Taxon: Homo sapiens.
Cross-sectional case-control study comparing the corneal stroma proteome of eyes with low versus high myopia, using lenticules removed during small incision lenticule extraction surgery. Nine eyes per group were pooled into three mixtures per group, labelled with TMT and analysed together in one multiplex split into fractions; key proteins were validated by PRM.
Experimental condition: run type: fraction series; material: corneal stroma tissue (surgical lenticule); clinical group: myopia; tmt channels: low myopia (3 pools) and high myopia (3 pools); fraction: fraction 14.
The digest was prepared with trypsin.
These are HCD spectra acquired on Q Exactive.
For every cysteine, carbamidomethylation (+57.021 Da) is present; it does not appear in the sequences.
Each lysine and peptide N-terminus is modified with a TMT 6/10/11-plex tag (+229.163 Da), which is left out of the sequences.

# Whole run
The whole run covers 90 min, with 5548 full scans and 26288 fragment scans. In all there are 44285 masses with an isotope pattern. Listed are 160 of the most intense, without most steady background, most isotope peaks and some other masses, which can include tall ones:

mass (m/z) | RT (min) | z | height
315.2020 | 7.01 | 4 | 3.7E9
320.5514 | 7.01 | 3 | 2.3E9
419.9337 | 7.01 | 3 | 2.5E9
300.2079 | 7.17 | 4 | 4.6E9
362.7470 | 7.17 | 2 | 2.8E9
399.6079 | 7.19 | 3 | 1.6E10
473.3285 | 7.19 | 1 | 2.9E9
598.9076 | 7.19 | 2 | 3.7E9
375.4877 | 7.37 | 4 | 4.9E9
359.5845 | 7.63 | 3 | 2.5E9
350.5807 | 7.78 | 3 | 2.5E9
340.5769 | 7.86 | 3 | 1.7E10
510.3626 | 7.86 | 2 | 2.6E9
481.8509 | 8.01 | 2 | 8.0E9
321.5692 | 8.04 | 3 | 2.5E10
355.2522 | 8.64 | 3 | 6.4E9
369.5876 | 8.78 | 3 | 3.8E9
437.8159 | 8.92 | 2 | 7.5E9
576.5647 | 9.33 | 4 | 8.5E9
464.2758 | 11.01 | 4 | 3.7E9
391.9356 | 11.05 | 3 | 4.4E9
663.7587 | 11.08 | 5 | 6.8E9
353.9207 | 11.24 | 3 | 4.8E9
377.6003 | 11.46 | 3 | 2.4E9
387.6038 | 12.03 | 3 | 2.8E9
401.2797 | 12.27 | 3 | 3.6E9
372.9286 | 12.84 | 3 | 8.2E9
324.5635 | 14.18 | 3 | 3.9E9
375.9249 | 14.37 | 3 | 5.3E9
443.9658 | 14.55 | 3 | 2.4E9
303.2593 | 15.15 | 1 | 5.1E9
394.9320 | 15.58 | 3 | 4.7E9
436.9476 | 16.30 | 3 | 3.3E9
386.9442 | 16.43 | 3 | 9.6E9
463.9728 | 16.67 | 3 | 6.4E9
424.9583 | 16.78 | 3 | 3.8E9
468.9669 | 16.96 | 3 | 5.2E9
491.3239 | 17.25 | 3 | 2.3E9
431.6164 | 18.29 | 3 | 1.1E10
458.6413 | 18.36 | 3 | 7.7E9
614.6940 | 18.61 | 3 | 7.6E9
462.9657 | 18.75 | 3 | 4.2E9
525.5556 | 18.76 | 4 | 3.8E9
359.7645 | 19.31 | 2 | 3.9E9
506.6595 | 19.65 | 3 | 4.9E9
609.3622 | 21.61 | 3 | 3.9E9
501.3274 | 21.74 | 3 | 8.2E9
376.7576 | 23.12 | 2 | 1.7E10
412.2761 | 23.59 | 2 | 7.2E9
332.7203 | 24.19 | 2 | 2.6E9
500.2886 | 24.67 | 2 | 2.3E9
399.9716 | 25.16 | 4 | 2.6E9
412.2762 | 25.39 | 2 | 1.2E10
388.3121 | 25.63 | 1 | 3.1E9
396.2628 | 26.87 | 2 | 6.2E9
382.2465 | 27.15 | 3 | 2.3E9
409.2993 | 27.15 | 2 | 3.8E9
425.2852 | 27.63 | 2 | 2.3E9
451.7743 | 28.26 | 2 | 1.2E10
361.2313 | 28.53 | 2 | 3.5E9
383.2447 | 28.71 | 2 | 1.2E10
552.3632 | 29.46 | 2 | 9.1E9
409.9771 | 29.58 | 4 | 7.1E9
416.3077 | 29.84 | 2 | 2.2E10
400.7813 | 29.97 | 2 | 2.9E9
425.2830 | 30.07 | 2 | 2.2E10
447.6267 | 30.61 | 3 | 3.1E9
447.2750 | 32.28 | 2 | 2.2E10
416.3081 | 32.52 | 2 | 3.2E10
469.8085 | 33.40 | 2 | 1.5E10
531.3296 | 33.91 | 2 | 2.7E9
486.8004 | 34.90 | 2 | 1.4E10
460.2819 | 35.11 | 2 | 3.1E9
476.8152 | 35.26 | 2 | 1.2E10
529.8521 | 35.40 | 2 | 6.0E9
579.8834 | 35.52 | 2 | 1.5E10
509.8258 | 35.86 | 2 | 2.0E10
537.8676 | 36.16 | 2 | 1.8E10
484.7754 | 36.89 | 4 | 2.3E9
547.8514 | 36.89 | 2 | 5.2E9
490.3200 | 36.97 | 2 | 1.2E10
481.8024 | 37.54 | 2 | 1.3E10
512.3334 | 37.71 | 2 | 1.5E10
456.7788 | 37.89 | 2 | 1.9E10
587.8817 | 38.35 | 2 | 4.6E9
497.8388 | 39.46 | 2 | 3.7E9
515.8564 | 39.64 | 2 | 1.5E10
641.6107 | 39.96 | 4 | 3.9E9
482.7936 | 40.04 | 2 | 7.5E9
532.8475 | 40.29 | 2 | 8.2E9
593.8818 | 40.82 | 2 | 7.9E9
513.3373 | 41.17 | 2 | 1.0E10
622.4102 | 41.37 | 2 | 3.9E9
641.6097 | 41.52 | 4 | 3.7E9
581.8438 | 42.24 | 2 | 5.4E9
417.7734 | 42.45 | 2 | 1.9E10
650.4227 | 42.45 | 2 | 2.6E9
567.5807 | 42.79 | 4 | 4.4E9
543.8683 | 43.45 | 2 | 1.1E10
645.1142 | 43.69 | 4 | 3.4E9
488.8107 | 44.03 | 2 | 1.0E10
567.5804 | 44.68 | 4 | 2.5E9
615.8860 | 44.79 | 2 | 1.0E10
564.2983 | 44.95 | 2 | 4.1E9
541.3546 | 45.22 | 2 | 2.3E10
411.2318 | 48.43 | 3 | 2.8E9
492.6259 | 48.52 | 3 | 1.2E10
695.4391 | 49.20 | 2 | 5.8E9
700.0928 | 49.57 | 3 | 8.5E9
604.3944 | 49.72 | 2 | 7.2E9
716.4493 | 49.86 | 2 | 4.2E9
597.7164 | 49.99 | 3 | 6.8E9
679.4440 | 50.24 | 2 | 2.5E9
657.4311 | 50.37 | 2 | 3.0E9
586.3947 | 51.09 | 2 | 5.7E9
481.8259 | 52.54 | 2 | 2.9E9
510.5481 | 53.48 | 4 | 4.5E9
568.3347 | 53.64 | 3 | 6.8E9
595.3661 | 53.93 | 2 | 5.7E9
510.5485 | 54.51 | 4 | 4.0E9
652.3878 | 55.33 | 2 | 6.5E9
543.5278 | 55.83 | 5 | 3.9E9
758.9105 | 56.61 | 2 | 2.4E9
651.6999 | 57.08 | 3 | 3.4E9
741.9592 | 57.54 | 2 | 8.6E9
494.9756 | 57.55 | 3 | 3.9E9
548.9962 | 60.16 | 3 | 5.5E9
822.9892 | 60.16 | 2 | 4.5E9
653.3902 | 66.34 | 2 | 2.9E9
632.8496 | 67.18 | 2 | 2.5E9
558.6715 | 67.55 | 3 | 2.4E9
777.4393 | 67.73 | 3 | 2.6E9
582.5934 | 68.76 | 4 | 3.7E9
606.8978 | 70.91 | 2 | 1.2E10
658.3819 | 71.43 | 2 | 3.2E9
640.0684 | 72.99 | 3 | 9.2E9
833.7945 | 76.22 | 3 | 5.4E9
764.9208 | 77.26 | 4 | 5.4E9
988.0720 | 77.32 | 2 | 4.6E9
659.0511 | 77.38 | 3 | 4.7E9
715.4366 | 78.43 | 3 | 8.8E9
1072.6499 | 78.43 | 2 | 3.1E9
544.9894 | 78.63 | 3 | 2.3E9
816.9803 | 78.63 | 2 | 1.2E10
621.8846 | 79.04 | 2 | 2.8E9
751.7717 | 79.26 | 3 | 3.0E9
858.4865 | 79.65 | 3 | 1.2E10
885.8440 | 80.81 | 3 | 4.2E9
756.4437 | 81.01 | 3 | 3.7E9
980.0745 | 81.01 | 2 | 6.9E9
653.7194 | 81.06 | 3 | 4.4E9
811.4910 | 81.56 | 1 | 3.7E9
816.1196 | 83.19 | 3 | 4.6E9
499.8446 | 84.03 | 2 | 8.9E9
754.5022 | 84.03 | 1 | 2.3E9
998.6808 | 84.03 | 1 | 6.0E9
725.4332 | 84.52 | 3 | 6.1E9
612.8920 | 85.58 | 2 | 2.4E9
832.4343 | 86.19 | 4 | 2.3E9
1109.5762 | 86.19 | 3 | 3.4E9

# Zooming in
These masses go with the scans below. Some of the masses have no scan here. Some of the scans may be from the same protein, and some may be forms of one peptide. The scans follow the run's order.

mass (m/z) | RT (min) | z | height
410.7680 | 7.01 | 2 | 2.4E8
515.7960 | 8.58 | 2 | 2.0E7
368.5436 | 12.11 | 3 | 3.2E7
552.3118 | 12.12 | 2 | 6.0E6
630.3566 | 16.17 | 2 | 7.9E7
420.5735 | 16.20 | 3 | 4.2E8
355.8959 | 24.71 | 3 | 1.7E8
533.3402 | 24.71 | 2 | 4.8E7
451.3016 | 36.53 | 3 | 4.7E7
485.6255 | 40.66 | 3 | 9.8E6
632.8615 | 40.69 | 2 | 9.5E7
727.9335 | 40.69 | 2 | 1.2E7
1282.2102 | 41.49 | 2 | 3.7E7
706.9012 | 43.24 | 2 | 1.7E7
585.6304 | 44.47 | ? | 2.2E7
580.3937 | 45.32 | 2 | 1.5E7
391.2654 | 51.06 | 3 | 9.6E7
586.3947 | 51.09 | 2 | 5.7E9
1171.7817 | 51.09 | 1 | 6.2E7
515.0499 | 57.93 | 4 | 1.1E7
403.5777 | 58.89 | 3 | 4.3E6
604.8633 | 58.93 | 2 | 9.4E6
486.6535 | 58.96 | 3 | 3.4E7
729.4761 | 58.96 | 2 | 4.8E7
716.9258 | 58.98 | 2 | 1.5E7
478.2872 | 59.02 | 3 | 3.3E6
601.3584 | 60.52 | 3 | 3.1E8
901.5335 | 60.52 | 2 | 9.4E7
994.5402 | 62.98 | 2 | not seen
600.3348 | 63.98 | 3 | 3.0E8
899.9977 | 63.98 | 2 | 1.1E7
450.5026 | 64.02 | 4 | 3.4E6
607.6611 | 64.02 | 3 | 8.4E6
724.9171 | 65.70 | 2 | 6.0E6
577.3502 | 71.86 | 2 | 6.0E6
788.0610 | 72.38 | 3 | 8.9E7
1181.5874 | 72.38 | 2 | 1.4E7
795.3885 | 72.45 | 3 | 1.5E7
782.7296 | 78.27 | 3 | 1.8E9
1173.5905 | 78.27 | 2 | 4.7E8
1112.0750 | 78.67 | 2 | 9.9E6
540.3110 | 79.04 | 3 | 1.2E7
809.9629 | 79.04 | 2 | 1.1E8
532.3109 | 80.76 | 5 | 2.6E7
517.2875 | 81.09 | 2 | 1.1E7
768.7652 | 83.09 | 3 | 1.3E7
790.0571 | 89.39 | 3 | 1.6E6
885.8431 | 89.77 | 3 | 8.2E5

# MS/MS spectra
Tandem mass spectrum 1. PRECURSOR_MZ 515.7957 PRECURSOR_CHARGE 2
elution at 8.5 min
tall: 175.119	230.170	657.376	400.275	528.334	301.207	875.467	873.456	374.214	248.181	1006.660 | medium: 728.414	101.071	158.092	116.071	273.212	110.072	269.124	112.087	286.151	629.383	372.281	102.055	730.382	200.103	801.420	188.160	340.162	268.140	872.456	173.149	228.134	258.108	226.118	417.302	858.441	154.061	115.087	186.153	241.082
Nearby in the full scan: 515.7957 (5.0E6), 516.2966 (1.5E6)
Interpretation: AVQEAQR
Posterior probability: 99%
Fragment ions:
ion	m/z
immonium Q	101.071
immonium E	102.055
immonium R-NH3	112.087
y1-NH3	158.092
y1	175.119
int AQ	200.103
int VQ	228.134
cleaved tag	230.170
int QE	258.108
a1	273.212
y2-NH3	286.151
b1	301.207
a2	372.281
y3	374.214
b2	400.275
b3	528.334
a4	629.383
b4	657.376
b5	728.414
y6	730.382

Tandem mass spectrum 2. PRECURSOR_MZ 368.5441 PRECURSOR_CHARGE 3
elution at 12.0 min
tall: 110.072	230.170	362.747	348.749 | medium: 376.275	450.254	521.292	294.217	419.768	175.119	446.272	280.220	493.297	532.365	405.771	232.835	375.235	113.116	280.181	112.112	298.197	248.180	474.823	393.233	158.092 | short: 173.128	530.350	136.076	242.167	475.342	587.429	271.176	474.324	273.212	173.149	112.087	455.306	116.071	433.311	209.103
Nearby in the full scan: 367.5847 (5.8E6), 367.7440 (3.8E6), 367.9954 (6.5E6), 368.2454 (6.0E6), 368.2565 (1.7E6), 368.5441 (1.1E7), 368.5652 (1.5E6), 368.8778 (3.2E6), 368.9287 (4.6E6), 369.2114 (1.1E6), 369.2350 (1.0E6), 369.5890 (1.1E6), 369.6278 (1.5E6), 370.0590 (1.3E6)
Interpretation: YGAHASLR
Posterior probability: 99%
Fragment ions:
ion	m/z
immonium H	110.072
immonium R-NH3	112.087
immonium Y	136.076
y1-NH3	158.092
y1	175.119
int AH	209.103
cleaved tag	230.170
y2-NH3	271.176
y3	375.235
b1	393.233
y4	446.272
b2	450.254
a3	493.297
b3	521.292

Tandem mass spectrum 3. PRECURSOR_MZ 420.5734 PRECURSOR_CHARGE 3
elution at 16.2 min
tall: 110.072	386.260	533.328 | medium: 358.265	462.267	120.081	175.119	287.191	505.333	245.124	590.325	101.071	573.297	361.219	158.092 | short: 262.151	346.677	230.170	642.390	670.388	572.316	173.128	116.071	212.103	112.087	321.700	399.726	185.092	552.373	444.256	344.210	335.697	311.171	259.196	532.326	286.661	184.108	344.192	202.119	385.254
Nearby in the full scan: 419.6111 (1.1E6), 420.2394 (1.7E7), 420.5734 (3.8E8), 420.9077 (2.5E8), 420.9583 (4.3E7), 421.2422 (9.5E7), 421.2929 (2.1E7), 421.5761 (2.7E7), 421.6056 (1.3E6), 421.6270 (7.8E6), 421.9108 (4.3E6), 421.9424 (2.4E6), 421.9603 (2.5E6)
Interpretation: GVFHQTVSR
Posterior probability: 99%
Fragment ions:
ion	m/z
immonium Q	101.071
immonium H	110.072
immonium R-NH3	112.087
immonium F	120.081
y1-NH3	158.092
y1	175.119
cleaved tag	230.170
y2-NH3	245.124
a1	259.196
y2	262.151
y5-H2O^2	286.661
b1	287.191
b4^2	335.697
y3-NH3	344.192
a2	358.265
y3	361.219
b2	386.260
b5^2	399.726
y4-H2O	444.256
y4	462.267
a3	505.333
b3	533.328
y5-H2O	572.316
y5-NH3	573.297
y5	590.325
a4	642.390
b4	670.388

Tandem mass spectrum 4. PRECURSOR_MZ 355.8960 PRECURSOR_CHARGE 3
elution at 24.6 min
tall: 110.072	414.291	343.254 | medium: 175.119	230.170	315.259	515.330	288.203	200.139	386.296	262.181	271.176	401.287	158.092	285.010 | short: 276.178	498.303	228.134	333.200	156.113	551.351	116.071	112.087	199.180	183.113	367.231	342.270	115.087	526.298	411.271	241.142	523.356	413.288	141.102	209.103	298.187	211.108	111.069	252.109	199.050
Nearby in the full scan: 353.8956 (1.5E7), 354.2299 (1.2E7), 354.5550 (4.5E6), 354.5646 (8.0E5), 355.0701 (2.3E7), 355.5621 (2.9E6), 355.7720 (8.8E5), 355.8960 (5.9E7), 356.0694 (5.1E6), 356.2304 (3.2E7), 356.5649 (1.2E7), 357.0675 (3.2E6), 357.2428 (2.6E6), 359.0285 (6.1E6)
Interpretation: LAHNILR
Posterior probability: 99%
Fragment ions:
ion	m/z
immonium H	110.072
immonium R-NH3	112.087
y1-NH3	158.092
y1	175.119
int NI-CO	200.139
int AH	209.103
int NI	228.134
cleaved tag	230.170
int HN	252.109
y2-NH3	271.176
b3^2	276.178
y2	288.203
a1	315.259
b4^2	333.200
b1	343.254
a2	386.296
y3	401.287
b2	414.291
y4-NH3	498.303
y4	515.330
a3	523.356
b3	551.351

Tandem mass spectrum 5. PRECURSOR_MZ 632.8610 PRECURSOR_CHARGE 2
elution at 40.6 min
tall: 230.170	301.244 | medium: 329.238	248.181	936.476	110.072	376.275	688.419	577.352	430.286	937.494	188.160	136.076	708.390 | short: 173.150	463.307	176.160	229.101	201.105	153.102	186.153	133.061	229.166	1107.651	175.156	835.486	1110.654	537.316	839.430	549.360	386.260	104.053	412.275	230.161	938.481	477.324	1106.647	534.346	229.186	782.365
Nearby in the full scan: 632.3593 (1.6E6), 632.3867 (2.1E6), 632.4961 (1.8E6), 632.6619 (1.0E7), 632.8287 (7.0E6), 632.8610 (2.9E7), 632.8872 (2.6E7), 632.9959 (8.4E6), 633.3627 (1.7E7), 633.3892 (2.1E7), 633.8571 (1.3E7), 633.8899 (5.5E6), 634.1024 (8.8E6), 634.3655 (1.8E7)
Interpretation: VPMMNSK
Posterior probability: 99%
Fragment ions:
ion	m/z
immonium M	104.053
cleaved tag	230.170
a1	301.244
b1	329.238
y1	376.275
y2	463.307
y3	577.352
y4	708.390
y5	839.430
y6	936.476

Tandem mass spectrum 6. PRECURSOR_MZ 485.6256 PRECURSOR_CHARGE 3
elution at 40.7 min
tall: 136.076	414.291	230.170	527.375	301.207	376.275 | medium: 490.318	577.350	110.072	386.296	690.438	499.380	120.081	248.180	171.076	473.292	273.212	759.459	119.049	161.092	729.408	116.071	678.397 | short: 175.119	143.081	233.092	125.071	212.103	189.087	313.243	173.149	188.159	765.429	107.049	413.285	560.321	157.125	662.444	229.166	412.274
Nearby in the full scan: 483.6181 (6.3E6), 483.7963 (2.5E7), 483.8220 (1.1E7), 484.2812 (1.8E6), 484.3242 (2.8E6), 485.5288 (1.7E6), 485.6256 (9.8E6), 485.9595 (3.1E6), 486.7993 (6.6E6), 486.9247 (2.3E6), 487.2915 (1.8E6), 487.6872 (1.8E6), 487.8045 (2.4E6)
Interpretation: ALIYSTSNK
Posterior probability: 99%
Fragment ions:
ion	m/z
immonium Y	136.076
int ST-CO	161.092
int ST-H2O	171.076
int ST	189.087
cleaved tag	230.170
a1	273.212
b1	301.207
y1	376.275
a2	386.296
b2	414.291
y2-NH3	473.292
y2	490.318
a3	499.380
b3	527.375
y3-NH3	560.321
y3	577.350
a4	662.444
y4	678.397
b4	690.438
b5-H2O	759.459
y5	765.429

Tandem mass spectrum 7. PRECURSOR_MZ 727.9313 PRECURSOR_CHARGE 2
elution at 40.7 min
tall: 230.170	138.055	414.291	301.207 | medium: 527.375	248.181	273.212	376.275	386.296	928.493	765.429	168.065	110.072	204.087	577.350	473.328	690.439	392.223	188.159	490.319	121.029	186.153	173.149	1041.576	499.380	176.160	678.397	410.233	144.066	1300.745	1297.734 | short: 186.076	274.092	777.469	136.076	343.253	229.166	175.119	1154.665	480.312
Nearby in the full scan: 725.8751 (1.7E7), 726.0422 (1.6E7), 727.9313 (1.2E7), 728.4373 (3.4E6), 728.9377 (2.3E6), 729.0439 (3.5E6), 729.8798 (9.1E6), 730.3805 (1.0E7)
Same neutral mass as scan 6, in a different charge state and at about the same time. The peaks in common include that scan's b2, b3, b4, y1, y2, y3, y4 and y5.
Interpretation: ALIYSTSNK
Posterior probability: 99%
Fragment ions:
ion	m/z
immonium Y	136.076
cleaved tag	230.170
a1	273.212
b1	301.207
y1	376.275
a2	386.296
b2	414.291
y2	490.319
a3	499.380
b3	527.375
y3	577.350
y4	678.397
b4	690.439
y5	765.429
b5	777.469
y6	928.493
y7	1041.576
y8	1154.665

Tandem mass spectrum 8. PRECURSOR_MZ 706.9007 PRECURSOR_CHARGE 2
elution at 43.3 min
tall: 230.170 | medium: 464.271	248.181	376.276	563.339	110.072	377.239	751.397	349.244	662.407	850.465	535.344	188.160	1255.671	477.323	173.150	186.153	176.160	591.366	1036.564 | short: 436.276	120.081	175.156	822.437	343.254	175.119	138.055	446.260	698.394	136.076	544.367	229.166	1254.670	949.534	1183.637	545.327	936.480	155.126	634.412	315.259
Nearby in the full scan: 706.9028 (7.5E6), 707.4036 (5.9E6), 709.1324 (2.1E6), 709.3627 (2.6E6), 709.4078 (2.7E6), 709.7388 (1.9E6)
Interpretation: FSVVCNTK
Posterior probability: 99%
Fragment ions:
ion	m/z
immonium F	120.081
cleaved tag	230.170
a1	349.244
y1	376.276
b1	377.239
a2	436.276
b2-H2O	446.260
b2	464.271
y2	477.323
a3	535.344
b3-H2O	545.327
b3	563.339
y3	591.366
a4	634.412
b4	662.407
precursor-NH3^2	698.394
y4	751.397
b5	822.437
y5	850.465
b6	936.480
y6	949.534
y7	1036.564

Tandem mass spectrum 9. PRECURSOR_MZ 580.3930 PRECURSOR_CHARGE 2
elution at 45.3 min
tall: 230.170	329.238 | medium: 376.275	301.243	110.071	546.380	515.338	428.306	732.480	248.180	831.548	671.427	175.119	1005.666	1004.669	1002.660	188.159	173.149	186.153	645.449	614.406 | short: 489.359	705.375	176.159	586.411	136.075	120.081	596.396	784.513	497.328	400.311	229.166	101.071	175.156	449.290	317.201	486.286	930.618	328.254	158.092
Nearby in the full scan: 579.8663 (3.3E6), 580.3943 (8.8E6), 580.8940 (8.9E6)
Interpretation: VVSVGIK
Posterior probability: 99%
Fragment ions:
ion	m/z
cleaved tag	230.170
a1	301.243
b1	329.238
y1	376.275
a2	400.311
b2	428.306
y2	489.359
b3-H2O	497.328
b3	515.338
y3	546.380
a4	586.411
b4-H2O	596.396
b4	614.406
y4	645.449
b5	671.427
y5	732.480
b6	784.513
y6	831.548

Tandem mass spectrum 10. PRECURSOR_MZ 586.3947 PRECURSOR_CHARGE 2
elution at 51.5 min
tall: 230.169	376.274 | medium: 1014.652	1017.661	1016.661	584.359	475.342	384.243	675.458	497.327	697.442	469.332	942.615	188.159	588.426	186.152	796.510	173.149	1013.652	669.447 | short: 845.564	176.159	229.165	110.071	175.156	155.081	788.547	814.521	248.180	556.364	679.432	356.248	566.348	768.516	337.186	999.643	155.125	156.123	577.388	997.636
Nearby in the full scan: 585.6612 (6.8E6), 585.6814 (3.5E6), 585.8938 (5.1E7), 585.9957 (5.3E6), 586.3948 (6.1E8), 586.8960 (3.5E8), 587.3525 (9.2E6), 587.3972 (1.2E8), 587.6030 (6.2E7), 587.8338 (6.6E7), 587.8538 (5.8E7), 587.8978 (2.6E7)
Interpretation: PGLSLVK
Posterior probability: 99%
Fragment ions:
ion	m/z
cleaved tag	230.169
a2	356.248
y1	376.274
b2	384.243
a3	469.332
y2	475.342
b3	497.327
a4	556.364
b4-H2O	566.348
precursor-H2O^2	577.388
b4	584.359
y3	588.426
a5	669.447
y4	675.458
b5-H2O	679.432
b5	697.442
a6	768.516
y5	788.547
b6	796.510
y6	845.564

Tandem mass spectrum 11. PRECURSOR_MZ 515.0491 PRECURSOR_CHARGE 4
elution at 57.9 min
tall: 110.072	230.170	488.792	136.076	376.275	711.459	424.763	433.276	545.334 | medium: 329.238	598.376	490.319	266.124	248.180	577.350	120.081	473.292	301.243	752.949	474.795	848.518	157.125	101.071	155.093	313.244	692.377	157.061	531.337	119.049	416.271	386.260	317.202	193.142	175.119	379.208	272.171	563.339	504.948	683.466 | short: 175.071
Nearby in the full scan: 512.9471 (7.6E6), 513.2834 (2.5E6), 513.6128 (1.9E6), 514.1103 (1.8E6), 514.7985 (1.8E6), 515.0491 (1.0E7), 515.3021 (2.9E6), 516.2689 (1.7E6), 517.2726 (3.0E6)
Interpretation: VPTAIHQLYLDSNK
Posterior probability: 99%
Fragment ions:
ion	m/z
immonium Q	101.071
immonium H	110.072
immonium Y	136.076
cleaved tag	230.170
int HQ	266.124
a1	301.243
b1	329.238
y1	376.275
int IHQ	379.208
b6^2	424.763
y2-NH3	473.292
b7^2	488.792
y2	490.319
b8^2	545.334
y3	577.350
b4	598.376
a5	683.466
y4	692.377
b5	711.459
b6	848.518

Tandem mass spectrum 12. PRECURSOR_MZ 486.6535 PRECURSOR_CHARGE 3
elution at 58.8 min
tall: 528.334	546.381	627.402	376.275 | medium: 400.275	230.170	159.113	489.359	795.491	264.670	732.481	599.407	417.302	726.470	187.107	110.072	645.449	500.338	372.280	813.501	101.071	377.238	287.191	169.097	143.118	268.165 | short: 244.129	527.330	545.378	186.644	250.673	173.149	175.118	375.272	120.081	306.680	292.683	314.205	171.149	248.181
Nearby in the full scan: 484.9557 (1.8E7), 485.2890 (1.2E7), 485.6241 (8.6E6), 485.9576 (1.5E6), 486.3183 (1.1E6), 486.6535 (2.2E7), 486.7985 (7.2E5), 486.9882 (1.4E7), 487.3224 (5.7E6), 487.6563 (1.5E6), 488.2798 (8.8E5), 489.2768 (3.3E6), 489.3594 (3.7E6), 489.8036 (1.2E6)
Compared with scan 9, this peptide measures about 298.17 Da heavier. Recurring here: scan 9's y1, y2, y3, y4 and y5. Moved by the same mass: scan 9's b1 to 627.402 (b4 here), b2 to 726.470 (b5 here), b3 to 813.501 (b6 here).
Interpretation: GIQVVSVGIK
Posterior probability: 99%
Fragment ions:
ion	m/z
immonium Q	101.071
int VS-CO	159.113
int VS-H2O	169.097
int VS	187.107
cleaved tag	230.170
int SVG	244.129
b1	287.191
a2	372.280
y1	376.275
b2	400.275
y2	489.359
a3	500.338
b3	528.334
y3	546.381
a4	599.407
b4	627.402
y4	645.449
b5	726.470
y5	732.481
b6-H2O	795.491
b6	813.501

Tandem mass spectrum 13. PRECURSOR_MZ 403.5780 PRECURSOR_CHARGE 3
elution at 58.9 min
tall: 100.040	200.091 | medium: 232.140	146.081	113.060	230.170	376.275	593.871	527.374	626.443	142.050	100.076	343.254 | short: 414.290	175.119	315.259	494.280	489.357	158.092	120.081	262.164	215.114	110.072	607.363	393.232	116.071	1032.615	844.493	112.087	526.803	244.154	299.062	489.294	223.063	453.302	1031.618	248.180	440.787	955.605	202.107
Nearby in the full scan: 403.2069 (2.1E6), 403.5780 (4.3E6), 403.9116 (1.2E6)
Interpretation: IALVITDGR + a sodium ion in place of a proton (+21.982 Da) (site open)
Posterior probability: 90%
Fragment ions:
ion	m/z
immonium R-NH3	112.087
y1-NH3	158.092
y1	175.119
y2-NH3	215.114
cleaved tag	230.170
y2	232.140
a1	315.259
b1	343.254
b2	414.290
b3	527.374
b4	626.443

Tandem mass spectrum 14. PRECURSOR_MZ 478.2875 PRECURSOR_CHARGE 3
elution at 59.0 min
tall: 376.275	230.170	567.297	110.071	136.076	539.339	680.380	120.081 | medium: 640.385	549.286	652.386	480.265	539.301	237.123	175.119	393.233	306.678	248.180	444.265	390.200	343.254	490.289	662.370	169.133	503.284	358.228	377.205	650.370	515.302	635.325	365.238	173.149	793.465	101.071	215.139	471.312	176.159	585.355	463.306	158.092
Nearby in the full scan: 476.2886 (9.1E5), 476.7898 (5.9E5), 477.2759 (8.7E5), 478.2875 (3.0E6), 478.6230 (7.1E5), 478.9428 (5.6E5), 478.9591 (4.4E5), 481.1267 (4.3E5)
Interpretation: YSSLLTYK
Posterior probability: 99%
Fragment ions:
ion	m/z
immonium Y	136.076
int LT	215.139
cleaved tag	230.170
a1	365.238
y1	376.275
b1	393.233
b2	480.265
a3	539.301
y2	539.339
b3-H2O	549.286
b3	567.297
y3	640.385
a4	652.386
b4-H2O	662.370
b4	680.380
b5	793.465

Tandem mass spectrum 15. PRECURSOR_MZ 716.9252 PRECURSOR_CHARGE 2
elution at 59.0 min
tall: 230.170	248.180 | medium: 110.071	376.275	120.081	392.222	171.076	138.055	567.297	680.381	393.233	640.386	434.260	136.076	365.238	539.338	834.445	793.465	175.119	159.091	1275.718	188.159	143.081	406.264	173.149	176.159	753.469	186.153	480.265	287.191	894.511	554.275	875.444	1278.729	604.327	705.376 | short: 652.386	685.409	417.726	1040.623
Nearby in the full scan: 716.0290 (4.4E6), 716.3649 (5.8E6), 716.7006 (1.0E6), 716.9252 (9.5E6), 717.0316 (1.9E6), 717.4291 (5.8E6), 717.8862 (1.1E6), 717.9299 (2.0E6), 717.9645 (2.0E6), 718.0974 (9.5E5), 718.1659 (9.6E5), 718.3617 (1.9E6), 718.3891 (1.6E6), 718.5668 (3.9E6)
The same neutral mass as scan 14, in a different charge state and at about the same time. Recurring here: that scan's b1, b2, b3, b4, b5, y1, y2 and y3.
Interpretation: YSSLLTYK
Posterior probability: 99%
Fragment ions:
ion	m/z
immonium Y	136.076
cleaved tag	230.170
a1	365.238
y1	376.275
b1	393.233
b2	480.265
y2	539.338
b3	567.297
y3	640.386
a4	652.386
b4	680.381
y4	753.469
b5	793.465
b6	894.511
y7	1040.623

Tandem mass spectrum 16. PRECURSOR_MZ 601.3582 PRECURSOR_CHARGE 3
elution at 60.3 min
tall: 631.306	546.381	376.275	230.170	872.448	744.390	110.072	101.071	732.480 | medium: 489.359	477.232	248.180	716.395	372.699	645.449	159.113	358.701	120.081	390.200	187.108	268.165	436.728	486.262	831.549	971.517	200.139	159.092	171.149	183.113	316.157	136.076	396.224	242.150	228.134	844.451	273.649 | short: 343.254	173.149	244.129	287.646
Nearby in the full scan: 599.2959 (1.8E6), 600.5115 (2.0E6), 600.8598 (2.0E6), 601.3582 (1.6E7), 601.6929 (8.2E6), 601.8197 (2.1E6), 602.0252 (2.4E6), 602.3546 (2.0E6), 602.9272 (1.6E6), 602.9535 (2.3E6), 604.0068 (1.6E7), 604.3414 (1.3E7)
Relative to scan 12, the neutral mass is about 344.11 Da heavier. The peaks in common include scan 12's y1, y2, y3, y4 and y5. Shifted by that mass: that scan's b1 to 631.306 (b4 here), b2 to 744.390 (b5 here), b3 to 872.448 (b6 here), b4 to 971.517 (b7 here).
Interpretation: CSPGIQVVSVGIK
Posterior probability: 99%
Fragment ions:
ion	m/z
immonium Q	101.071
int VS-CO	159.113
int VS	187.108
int QV-CO	200.139
int QV	228.134
cleaved tag	230.170
int IQ	242.150
int SVG	244.129
int PGI	268.165
y1	376.275
b1	390.200
int PGIQ	396.224
b2	477.232
y2	489.359
y3	546.381
b4	631.306
y4	645.449
a5	716.395
y5	732.480
b5	744.390
y6	831.549
a6	844.451
b6	872.448
b7	971.517

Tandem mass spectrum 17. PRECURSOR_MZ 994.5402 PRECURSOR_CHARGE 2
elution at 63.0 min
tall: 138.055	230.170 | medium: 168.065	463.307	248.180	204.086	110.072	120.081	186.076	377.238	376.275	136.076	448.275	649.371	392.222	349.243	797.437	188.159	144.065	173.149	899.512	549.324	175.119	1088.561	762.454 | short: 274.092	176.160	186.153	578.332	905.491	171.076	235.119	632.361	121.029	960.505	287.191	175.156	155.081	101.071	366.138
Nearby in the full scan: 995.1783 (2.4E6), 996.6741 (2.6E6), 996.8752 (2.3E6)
Interpretation: FATTFYQHLADSK with an M+1 precursor
Posterior probability: 99%
Fragment ions:
ion	m/z
immonium Q	101.071
immonium H	110.072
immonium F	120.081
immonium Y	136.076
cleaved tag	230.170
a1	349.243
y1	376.275
b1	377.238
b2	448.275
y2	463.307
b3	549.324
y3	578.332
b4-H2O	632.361
y4	649.371
y5	762.454
b5	797.437
y6	899.512
b6	960.505
b7	1088.561

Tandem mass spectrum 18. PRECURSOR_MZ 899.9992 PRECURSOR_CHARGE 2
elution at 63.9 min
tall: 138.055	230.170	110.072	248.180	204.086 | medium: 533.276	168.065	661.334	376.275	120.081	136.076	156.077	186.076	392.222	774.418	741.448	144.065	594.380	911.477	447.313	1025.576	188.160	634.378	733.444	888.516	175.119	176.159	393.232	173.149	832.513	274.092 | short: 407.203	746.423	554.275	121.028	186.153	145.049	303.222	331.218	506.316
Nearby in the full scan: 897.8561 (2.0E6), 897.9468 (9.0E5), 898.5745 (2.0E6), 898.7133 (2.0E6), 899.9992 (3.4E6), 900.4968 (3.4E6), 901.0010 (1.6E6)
Interpretation: TSDQIHFFFAK
Posterior probability: 99%
Fragment ions:
ion	m/z
immonium H	110.072
immonium F	120.081
cleaved tag	230.170
a1	303.222
b1	331.218
y1	376.275
y2	447.313
b3	533.276
y3	594.380
b4	661.334
y4	741.448
a5	746.423
b5	774.418
y5	888.516
b6	911.477
y6	1025.576

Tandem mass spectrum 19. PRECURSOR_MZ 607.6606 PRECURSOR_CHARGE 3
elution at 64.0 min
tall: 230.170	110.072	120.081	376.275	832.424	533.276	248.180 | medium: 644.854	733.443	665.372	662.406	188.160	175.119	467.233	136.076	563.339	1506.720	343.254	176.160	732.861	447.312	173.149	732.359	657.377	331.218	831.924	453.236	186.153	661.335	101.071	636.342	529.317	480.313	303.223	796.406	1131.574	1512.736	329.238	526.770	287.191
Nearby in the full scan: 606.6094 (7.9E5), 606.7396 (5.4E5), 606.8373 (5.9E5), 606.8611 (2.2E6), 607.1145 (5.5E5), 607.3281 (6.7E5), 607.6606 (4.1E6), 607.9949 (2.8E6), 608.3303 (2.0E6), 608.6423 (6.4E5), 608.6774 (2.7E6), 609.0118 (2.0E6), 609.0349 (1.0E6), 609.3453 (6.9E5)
Interpretation: unidentified

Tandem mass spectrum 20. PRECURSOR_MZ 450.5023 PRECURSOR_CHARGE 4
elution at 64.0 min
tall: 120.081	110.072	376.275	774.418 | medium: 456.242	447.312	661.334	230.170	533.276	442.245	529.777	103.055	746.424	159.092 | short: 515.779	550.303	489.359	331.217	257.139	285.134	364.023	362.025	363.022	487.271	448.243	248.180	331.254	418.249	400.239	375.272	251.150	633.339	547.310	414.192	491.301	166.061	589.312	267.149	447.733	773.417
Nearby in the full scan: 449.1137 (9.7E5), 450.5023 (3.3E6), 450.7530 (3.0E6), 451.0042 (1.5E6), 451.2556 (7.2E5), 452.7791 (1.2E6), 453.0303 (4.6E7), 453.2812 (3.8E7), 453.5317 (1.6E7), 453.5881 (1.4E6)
The same neutral mass as scan 18, in a different charge state and at about the same time. The peaks in common include that scan's b1, b3, b4, b5, y1 and y2.
Interpretation: TSDQIHFFFAK
Posterior probability: 99%
Fragment ions:
ion	m/z
immonium H	110.072
immonium F	120.081
cleaved tag	230.170
int IH	251.150
int HF-CO	257.139
int HF	285.134
b1	331.217
y1	376.275
b2-H2O	400.239
b2	418.249
y2	447.312
b6-NH3^2	447.733
b6^2	456.242
b7^2	529.777
b3	533.276
a4	633.339
b4	661.334
a5	746.424
b5	774.418

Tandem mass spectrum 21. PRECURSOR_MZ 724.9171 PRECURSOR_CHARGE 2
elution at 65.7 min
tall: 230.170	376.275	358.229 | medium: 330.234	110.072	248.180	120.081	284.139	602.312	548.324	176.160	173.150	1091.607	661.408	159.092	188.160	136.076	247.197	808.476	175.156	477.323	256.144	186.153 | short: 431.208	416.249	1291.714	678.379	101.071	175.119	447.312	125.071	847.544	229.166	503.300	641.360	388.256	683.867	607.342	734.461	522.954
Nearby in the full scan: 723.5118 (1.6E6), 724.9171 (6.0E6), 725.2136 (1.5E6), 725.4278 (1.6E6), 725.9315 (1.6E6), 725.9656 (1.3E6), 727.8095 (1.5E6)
Interpretation: QPWFLGDK
Posterior probability: 99%
Fragment ions:
ion	m/z
immonium Q	101.071
immonium F	120.081
immonium W	159.092
cleaved tag	230.170
a1	330.234
b1	358.229
y1	376.275
int PWF	431.208
y3	548.324
b3	641.360
y4	661.408
y5	808.476
y7	1091.607

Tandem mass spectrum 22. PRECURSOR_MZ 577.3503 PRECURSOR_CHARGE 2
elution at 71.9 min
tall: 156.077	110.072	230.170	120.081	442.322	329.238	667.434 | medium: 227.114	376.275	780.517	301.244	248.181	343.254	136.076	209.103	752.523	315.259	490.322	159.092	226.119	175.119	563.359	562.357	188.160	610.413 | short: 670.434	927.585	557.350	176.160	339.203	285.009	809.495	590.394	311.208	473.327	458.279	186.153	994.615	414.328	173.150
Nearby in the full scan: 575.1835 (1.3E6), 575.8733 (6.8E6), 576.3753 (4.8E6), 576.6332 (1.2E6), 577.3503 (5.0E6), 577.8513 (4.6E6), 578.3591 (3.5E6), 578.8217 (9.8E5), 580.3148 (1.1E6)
Interpretation: VLPAGLFAH
Posterior probability: 99%
Fragment ions:
ion	m/z
immonium H	110.072
immonium F	120.081
y1	156.077
y2-H2O	209.103
int PAG	226.119
y2	227.114
cleaved tag	230.170
a1	301.244
b1	329.238
int LPAG	339.203
a2	414.328
b2	442.322
b4	610.413
b5	667.434
a6	752.523
b6	780.517
b7	927.585

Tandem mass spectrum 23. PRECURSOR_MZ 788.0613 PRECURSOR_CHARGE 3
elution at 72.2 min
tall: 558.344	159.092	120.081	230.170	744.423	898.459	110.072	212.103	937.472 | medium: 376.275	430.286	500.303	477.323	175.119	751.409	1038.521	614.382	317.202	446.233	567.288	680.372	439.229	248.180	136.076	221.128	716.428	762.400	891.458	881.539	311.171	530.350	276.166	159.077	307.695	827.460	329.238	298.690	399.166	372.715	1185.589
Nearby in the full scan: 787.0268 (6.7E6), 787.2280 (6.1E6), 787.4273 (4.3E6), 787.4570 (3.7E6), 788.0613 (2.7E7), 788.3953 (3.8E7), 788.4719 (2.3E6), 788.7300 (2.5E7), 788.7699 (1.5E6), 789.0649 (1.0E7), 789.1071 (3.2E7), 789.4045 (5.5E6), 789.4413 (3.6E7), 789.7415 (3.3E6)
Interpretation: SLQWM[Oxidation]AGGTFTGEALQYTR
Posterior probability: 99%
Fragment ions:
ion	m/z
immonium F	120.081
immonium Y	136.076
int GT	159.077
immonium W	159.092
y1	175.119
cleaved tag	230.170
y2	276.166
b1	317.202
b2	430.286
y3	439.229
a3	530.350
b3	558.344
y4	567.288
y5	680.372
a4	716.428
b4	744.423
y6	751.409
b5-CH4SO	827.460
b5	891.458
y8	937.472
y9	1038.521
y10	1185.589

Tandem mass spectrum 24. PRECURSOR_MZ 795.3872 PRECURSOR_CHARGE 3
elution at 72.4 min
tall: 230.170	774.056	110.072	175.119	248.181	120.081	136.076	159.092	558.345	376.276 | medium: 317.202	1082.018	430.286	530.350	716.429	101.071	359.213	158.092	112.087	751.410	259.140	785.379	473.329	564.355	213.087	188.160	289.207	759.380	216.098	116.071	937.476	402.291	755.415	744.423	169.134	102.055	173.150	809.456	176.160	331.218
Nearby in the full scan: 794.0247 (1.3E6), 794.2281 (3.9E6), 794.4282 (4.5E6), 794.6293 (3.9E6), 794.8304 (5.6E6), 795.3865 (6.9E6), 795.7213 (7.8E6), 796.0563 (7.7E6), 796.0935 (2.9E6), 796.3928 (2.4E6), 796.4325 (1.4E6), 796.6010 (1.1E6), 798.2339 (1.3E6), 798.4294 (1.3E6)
Interpretation: SLQWM[Oxidation]AGGTFTGEALQYTR plus a sodium ion in place of a proton (+21.982 Da), site not determined
Posterior probability: 40%
Could also be: something else 60%
Fragment ions:
ion	m/z
immonium Q	101.071
immonium R-NH3	112.087
immonium F	120.081
immonium Y	136.076
y1-NH3	158.092
immonium W	159.092
y1	175.119
int GGT	216.098
cleaved tag	230.170
y2-NH3	259.140
a1	289.207
b1	317.202
a2	402.291
b2	430.286
a3	530.350
b3	558.345
a4	716.429
b4	744.423
y6	751.410
precursor-CH4SO^3	774.056

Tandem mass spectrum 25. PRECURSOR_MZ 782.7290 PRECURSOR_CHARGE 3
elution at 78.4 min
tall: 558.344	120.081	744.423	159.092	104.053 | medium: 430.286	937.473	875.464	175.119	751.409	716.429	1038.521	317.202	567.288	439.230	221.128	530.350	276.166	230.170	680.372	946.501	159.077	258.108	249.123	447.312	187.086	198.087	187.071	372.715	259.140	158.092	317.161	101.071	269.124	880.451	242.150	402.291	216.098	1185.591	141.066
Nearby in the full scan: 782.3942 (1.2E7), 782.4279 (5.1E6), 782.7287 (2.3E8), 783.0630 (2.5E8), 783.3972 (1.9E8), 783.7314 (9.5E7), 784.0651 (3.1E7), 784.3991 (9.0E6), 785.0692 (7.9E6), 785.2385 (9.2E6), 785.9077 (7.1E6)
Compared with scan 23, this peptide measures about 16.00 Da lighter. The peaks in common include that scan's y2, y3, y4, y5, y6, y8, y9 and y10. Moved by the same mass: that scan's b5 to 875.464.
Interpretation: SLQWMAGGTFTGEALQYTR
Posterior probability: 99%
Fragment ions:
ion	m/z
immonium Q	101.071
immonium M	104.053
immonium F	120.081
int GT-H2O	141.066
y1-NH3	158.092
int GT	159.077
immonium W	159.092
y1	175.119
int GE	187.071
int GGT-H2O	198.087
int GGT	216.098
int TF-CO	221.128
cleaved tag	230.170
int LQ	242.150
int TF	249.123
int GEA	258.108
y2-NH3	259.140
y2	276.166
b1	317.202
a2	402.291
b2	430.286
y3	439.230
a3	530.350
b3	558.344
y4	567.288
y5	680.372
a4	716.429
b4	744.423
y6	751.409
b5	875.464
y7	880.451
y8	937.473
b6	946.501
y9	1038.521
y10	1185.591

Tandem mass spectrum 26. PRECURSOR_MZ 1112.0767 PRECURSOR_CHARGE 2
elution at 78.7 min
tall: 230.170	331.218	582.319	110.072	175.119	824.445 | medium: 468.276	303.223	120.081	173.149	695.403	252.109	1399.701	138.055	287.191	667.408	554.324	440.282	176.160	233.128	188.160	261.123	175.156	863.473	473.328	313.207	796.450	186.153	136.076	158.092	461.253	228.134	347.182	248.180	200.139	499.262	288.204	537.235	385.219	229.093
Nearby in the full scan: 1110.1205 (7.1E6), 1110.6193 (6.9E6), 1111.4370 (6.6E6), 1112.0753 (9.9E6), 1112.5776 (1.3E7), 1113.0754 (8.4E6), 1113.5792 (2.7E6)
Interpretation: THNLEPYFESFINNLR
Posterior probability: 99%
Fragment ions:
ion	m/z
immonium H	110.072
immonium F	120.081
immonium Y	136.076
y1-NH3	158.092
y1	175.119
int NL-CO	200.139
int NL	228.134
int NN	229.093
cleaved tag	230.170
int PY-CO	233.128
int HN	252.109
int PY	261.123
y2	288.204
a1	303.223
b1	331.218
y3-NH3	385.219
a2	440.282
b2	468.276
y4-NH3	499.262
int EPYF	537.235
a3	554.324
b3	582.319
a4	667.408
b4	695.403
a5	796.450
b5	824.445
y7	863.473
y11	1399.701

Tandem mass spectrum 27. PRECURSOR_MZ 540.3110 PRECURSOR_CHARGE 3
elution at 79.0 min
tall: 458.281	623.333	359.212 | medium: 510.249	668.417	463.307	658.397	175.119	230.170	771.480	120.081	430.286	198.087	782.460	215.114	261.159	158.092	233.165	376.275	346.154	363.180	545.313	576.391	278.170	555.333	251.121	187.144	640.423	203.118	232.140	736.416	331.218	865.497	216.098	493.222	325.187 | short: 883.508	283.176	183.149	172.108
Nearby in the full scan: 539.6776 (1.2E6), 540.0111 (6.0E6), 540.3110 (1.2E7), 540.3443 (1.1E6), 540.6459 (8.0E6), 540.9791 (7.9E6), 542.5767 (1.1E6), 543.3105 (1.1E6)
Interpretation: EVPLNTIIFMGR
Posterior probability: 99%
Fragment ions:
ion	m/z
immonium F	120.081
y1-NH3	158.092
y1	175.119
int NT-H2O	198.087
y2-NH3	215.114
int NT	216.098
cleaved tag	230.170
y2	232.140
int IF-CO	233.165
int IF	261.159
int PLN	325.187
a1	331.218
y3-NH3	346.154
b1	359.212
y3	363.180
a2	430.286
b2	458.281
y4-NH3	493.222
y4	510.249
b3	555.333
y5	623.333
a4	640.423
b4	668.417
y6	736.416
b5	782.460
b6-H2O	865.497
b6	883.508

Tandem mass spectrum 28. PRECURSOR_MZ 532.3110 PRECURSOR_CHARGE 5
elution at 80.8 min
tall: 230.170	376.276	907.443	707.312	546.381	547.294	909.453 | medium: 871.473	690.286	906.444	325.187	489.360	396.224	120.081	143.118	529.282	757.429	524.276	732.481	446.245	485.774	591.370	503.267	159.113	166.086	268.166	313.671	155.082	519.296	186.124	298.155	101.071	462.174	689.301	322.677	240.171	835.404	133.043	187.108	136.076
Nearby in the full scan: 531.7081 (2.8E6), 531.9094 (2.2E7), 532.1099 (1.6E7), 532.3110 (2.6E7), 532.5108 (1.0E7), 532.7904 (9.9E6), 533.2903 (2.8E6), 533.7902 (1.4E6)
Interpretation: DTTPLNVLCSPGIQVVSVGIK with an M+2 precursor
Posterior probability: 90%
Fragment ions:
ion	m/z
immonium Q	101.071
immonium C(cam)	133.043
cleaved tag	230.170
int PGI	268.166
int PLN	325.187
y1	376.276
int PGIQ	396.224
b2	446.245
y2	489.360
a3	519.296
b3-H2O	529.282
y3	546.381
b3	547.294
y5	732.481
b5	757.429
b6	871.473

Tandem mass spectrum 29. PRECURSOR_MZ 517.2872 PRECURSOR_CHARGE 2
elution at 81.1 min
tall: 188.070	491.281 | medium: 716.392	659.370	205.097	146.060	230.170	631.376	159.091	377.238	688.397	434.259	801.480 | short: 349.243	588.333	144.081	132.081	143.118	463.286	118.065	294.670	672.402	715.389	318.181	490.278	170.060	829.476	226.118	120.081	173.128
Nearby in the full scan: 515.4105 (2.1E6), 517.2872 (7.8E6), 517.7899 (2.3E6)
Interpretation: FGGPAGLW
Posterior probability: 99%
Fragment ions:
ion	m/z
immonium F	120.081
immonium W	159.091
y1	205.097
int GPA	226.118
cleaved tag	230.170
y2	318.181
a1	349.243
b1	377.238
b2	434.259
a3	463.286
b3	491.281
b4	588.333
a5	631.376
b5	659.370
a6	688.397
b6	716.392
a7	801.480
b7	829.476

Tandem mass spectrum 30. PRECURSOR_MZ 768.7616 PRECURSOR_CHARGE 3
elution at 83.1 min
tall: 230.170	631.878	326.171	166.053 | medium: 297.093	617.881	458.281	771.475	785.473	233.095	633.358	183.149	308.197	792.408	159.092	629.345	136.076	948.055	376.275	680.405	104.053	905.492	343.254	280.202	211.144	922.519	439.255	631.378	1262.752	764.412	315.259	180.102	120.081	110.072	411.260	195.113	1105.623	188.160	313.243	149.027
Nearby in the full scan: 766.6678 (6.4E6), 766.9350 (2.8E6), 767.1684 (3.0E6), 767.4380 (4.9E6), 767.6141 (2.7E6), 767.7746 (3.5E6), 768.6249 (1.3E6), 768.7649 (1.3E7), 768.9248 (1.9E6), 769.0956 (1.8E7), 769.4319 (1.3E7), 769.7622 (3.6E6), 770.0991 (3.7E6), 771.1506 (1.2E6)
Interpretation: LDGNYLKPPIPLDLMM[Oxidation]
Posterior probability: 98%
Fragment ions:
ion	m/z
immonium M	104.053
immonium Y	136.076
y1	166.053
int PI-CO	183.149
int PP	195.113
int PI	211.144
cleaved tag	230.170
y2-CH4SO	233.095
y2	297.093
int PPI	308.197
a1	315.259
int PLD	326.171
b1	343.254
int IPLD	439.255
b2	458.281
b4	629.345
b7^2	631.878
int PPIPLD	633.358
b8^2	680.405
a5	764.412
b10^2	785.473
b5	792.408
b6	905.492
b13^2	948.055
b7	1262.752

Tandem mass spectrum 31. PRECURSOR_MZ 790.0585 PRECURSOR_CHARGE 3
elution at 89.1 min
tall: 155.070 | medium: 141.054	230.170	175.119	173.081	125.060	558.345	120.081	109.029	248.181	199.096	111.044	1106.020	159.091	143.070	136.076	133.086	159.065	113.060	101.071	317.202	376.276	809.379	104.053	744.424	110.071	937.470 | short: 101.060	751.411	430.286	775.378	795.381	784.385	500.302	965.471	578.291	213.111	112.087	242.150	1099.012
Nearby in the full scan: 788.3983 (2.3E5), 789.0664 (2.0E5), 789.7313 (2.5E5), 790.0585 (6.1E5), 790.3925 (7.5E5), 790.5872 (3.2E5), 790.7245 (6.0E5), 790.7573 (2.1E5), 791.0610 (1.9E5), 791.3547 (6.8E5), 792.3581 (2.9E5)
Interpretation: SLQWMAGGTFTGEALQYTR and a sodium ion in place of a proton (+21.982 Da), position not fixed by the fragments
Posterior probability: 40%
Could also be: something else 60%
Fragment ions:
ion	m/z
immonium Q	101.071
immonium M	104.053
immonium R-NH3	112.087
immonium F	120.081
immonium Y	136.076
immonium W	159.091
y1	175.119
cleaved tag	230.170
b1	317.202
b2	430.286
b3	558.345
b4	744.424
y6	751.411
precursor-NH3^3	784.385

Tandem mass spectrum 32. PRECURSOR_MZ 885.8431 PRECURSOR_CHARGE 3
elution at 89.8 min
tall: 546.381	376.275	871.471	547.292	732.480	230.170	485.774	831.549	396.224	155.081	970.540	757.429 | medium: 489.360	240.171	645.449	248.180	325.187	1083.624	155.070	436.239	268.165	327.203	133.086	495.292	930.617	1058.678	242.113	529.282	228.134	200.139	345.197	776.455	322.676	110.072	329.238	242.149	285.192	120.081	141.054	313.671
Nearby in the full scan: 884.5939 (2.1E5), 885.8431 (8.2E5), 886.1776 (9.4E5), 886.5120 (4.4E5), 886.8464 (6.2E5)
Compared with scan 16, this peptide measures about 853.45 Da heavier. Recurring here: scan 16's y1, y2, y3, y4, y5 and y6.
Interpretation: DTTPLNVLCSPGIQVVSVGIK
Posterior probability: 99%
Fragment ions:
ion	m/z
int PG	155.081
int LN-CO	200.139
int LN	228.134
cleaved tag	230.170
int SPG	242.113
int IQ	242.149
int PGI	268.165
int PLN	325.187
int LNV	327.203
b1	345.197
y1	376.275
int PGIQ	396.224
y2	489.360
int PGIQV	495.292
b3-H2O	529.282
y3	546.381
b3	547.292
y4	645.449
y5	732.480
b5	757.429
y6	831.549
b6	871.471
y7	930.617
b7	970.540
y8	1058.678
b8	1083.624

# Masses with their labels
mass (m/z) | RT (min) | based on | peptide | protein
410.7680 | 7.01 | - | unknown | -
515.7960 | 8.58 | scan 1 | AVQEAQR | COL6A1
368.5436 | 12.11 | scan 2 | YGAHASLR | OLFML3
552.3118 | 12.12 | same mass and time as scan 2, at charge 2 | YGAHASLR | OLFML3
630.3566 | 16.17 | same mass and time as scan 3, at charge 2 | GVFHQTVSR | COL6A1
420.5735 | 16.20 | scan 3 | GVFHQTVSR | COL6A1
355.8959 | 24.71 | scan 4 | LAHNILR | PRELP
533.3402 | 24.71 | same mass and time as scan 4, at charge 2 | LAHNILR | PRELP
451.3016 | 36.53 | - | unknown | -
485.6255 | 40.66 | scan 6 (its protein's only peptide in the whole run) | ALIYSTSNK | IGLV7-43 (rests on one peptide)
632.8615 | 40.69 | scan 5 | VPMMNSK | SERPING1
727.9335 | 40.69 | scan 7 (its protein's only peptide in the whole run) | ALIYSTSNK | IGLV7-43 (rests on one peptide)
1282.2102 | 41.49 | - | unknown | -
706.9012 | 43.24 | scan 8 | FSVVCNTK | ABCA6
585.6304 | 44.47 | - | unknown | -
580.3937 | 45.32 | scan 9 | VVSVGIK | COL6A1
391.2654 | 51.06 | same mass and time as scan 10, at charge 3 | PGLSLVK | COL6A1
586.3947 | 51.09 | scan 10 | PGLSLVK | COL6A1
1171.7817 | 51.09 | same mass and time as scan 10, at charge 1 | PGLSLVK | COL6A1
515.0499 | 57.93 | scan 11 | VPTAIHQLYLDSNK | PRELP
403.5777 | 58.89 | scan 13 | IALVITDGR plus a sodium ion in place of a proton (+21.982 Da), site not determined | COL6A1
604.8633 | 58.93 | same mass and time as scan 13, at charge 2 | IALVITDGR + a sodium ion in place of a proton (+21.982 Da) (site open) | COL6A1
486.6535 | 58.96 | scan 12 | GIQVVSVGIK | COL6A1
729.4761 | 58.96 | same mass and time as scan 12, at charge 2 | GIQVVSVGIK | COL6A1
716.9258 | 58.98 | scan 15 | YSSLLTYK | ABCA6
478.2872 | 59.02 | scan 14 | YSSLLTYK | ABCA6
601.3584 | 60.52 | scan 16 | CSPGIQVVSVGIK | COL6A1
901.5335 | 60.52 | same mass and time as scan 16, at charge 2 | CSPGIQVVSVGIK | COL6A1
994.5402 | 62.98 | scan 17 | FATTFYQHLADSK with an M+1 precursor | SERPINC1
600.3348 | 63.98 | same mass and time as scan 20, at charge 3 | TSDQIHFFFAK | SERPINC1
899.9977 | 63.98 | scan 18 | TSDQIHFFFAK | SERPINC1
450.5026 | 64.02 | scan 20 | TSDQIHFFFAK | SERPINC1
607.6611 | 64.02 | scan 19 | unknown | -
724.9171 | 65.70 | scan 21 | QPWFLGDK | GSTM2
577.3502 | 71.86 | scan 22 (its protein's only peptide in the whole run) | VLPAGLFAH | CPN2 (rests on one peptide)
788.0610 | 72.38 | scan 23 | SLQWM[Oxidation]AGGTFTGEALQYTR | COL6A1
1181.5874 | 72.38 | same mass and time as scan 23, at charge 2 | SLQWM[Oxidation]AGGTFTGEALQYTR | COL6A1
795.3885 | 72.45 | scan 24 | SLQWM[Oxidation]AGGTFTGEALQYTR plus a sodium ion in place of a proton (+21.982 Da), site not determined (only a guess) | COL6A1, if the peptide is right
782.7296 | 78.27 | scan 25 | SLQWMAGGTFTGEALQYTR | COL6A1
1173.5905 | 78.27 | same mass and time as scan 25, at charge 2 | SLQWMAGGTFTGEALQYTR | COL6A1
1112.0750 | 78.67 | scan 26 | THNLEPYFESFINNLR | KRT1 (or a close relative), a contaminant
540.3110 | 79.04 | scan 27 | EVPLNTIIFMGR | SERPINC1
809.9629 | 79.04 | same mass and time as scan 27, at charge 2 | EVPLNTIIFMGR | SERPINC1
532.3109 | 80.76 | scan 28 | DTTPLNVLCSPGIQVVSVGIK with an M+2 precursor | COL6A1
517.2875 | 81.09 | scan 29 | FGGPAGLW | OLFML3
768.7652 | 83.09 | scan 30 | LDGNYLKPPIPLDLMM[Oxidation] | PRELP
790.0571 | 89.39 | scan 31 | SLQWMAGGTFTGEALQYTR plus a sodium ion in place of a proton (+21.982 Da), site not determined (only a guess) | COL6A1, if the peptide is right
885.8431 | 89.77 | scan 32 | DTTPLNVLCSPGIQVVSVGIK | COL6A1

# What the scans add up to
- Scans 1, 3, 9, 10, 12, 13, 16, 23, 25, 28 and 32: 9 peptides of Collagen alpha-1(VI) chain (COL6A1, P12109). These scans cover residues 693-711, 723-731, 737-757, 784-790, 958-964 and 1015-1023 of its 1028 residues. Scans 24 and 31 may belong here too.
- Scans 2 and 29: 2 peptides of Olfactomedin-like protein 3 (OLFML3, Q9NRN5). These scans cover residues 151-158 and 369-376 of its 406 residues.
- Scans 4, 11 and 30: 3 peptides of Prolargin (PRELP, P51888). These scans cover residues 228-234, 240-253 and 357-372 of its 382 residues.
- Scans 8, 14 and 15: 2 peptides of ATP-binding cassette sub-family A member 6 (ABCA6, Q8N139). These scans cover residues 962-969 and 1540-1547 of its 1617 residues.
- Scans 17, 18, 20 and 27: 3 peptides of Antithrombin-III (SERPINC1, P01008). These scans cover residues 90-102, 147-157 and 446-457 of its 464 residues.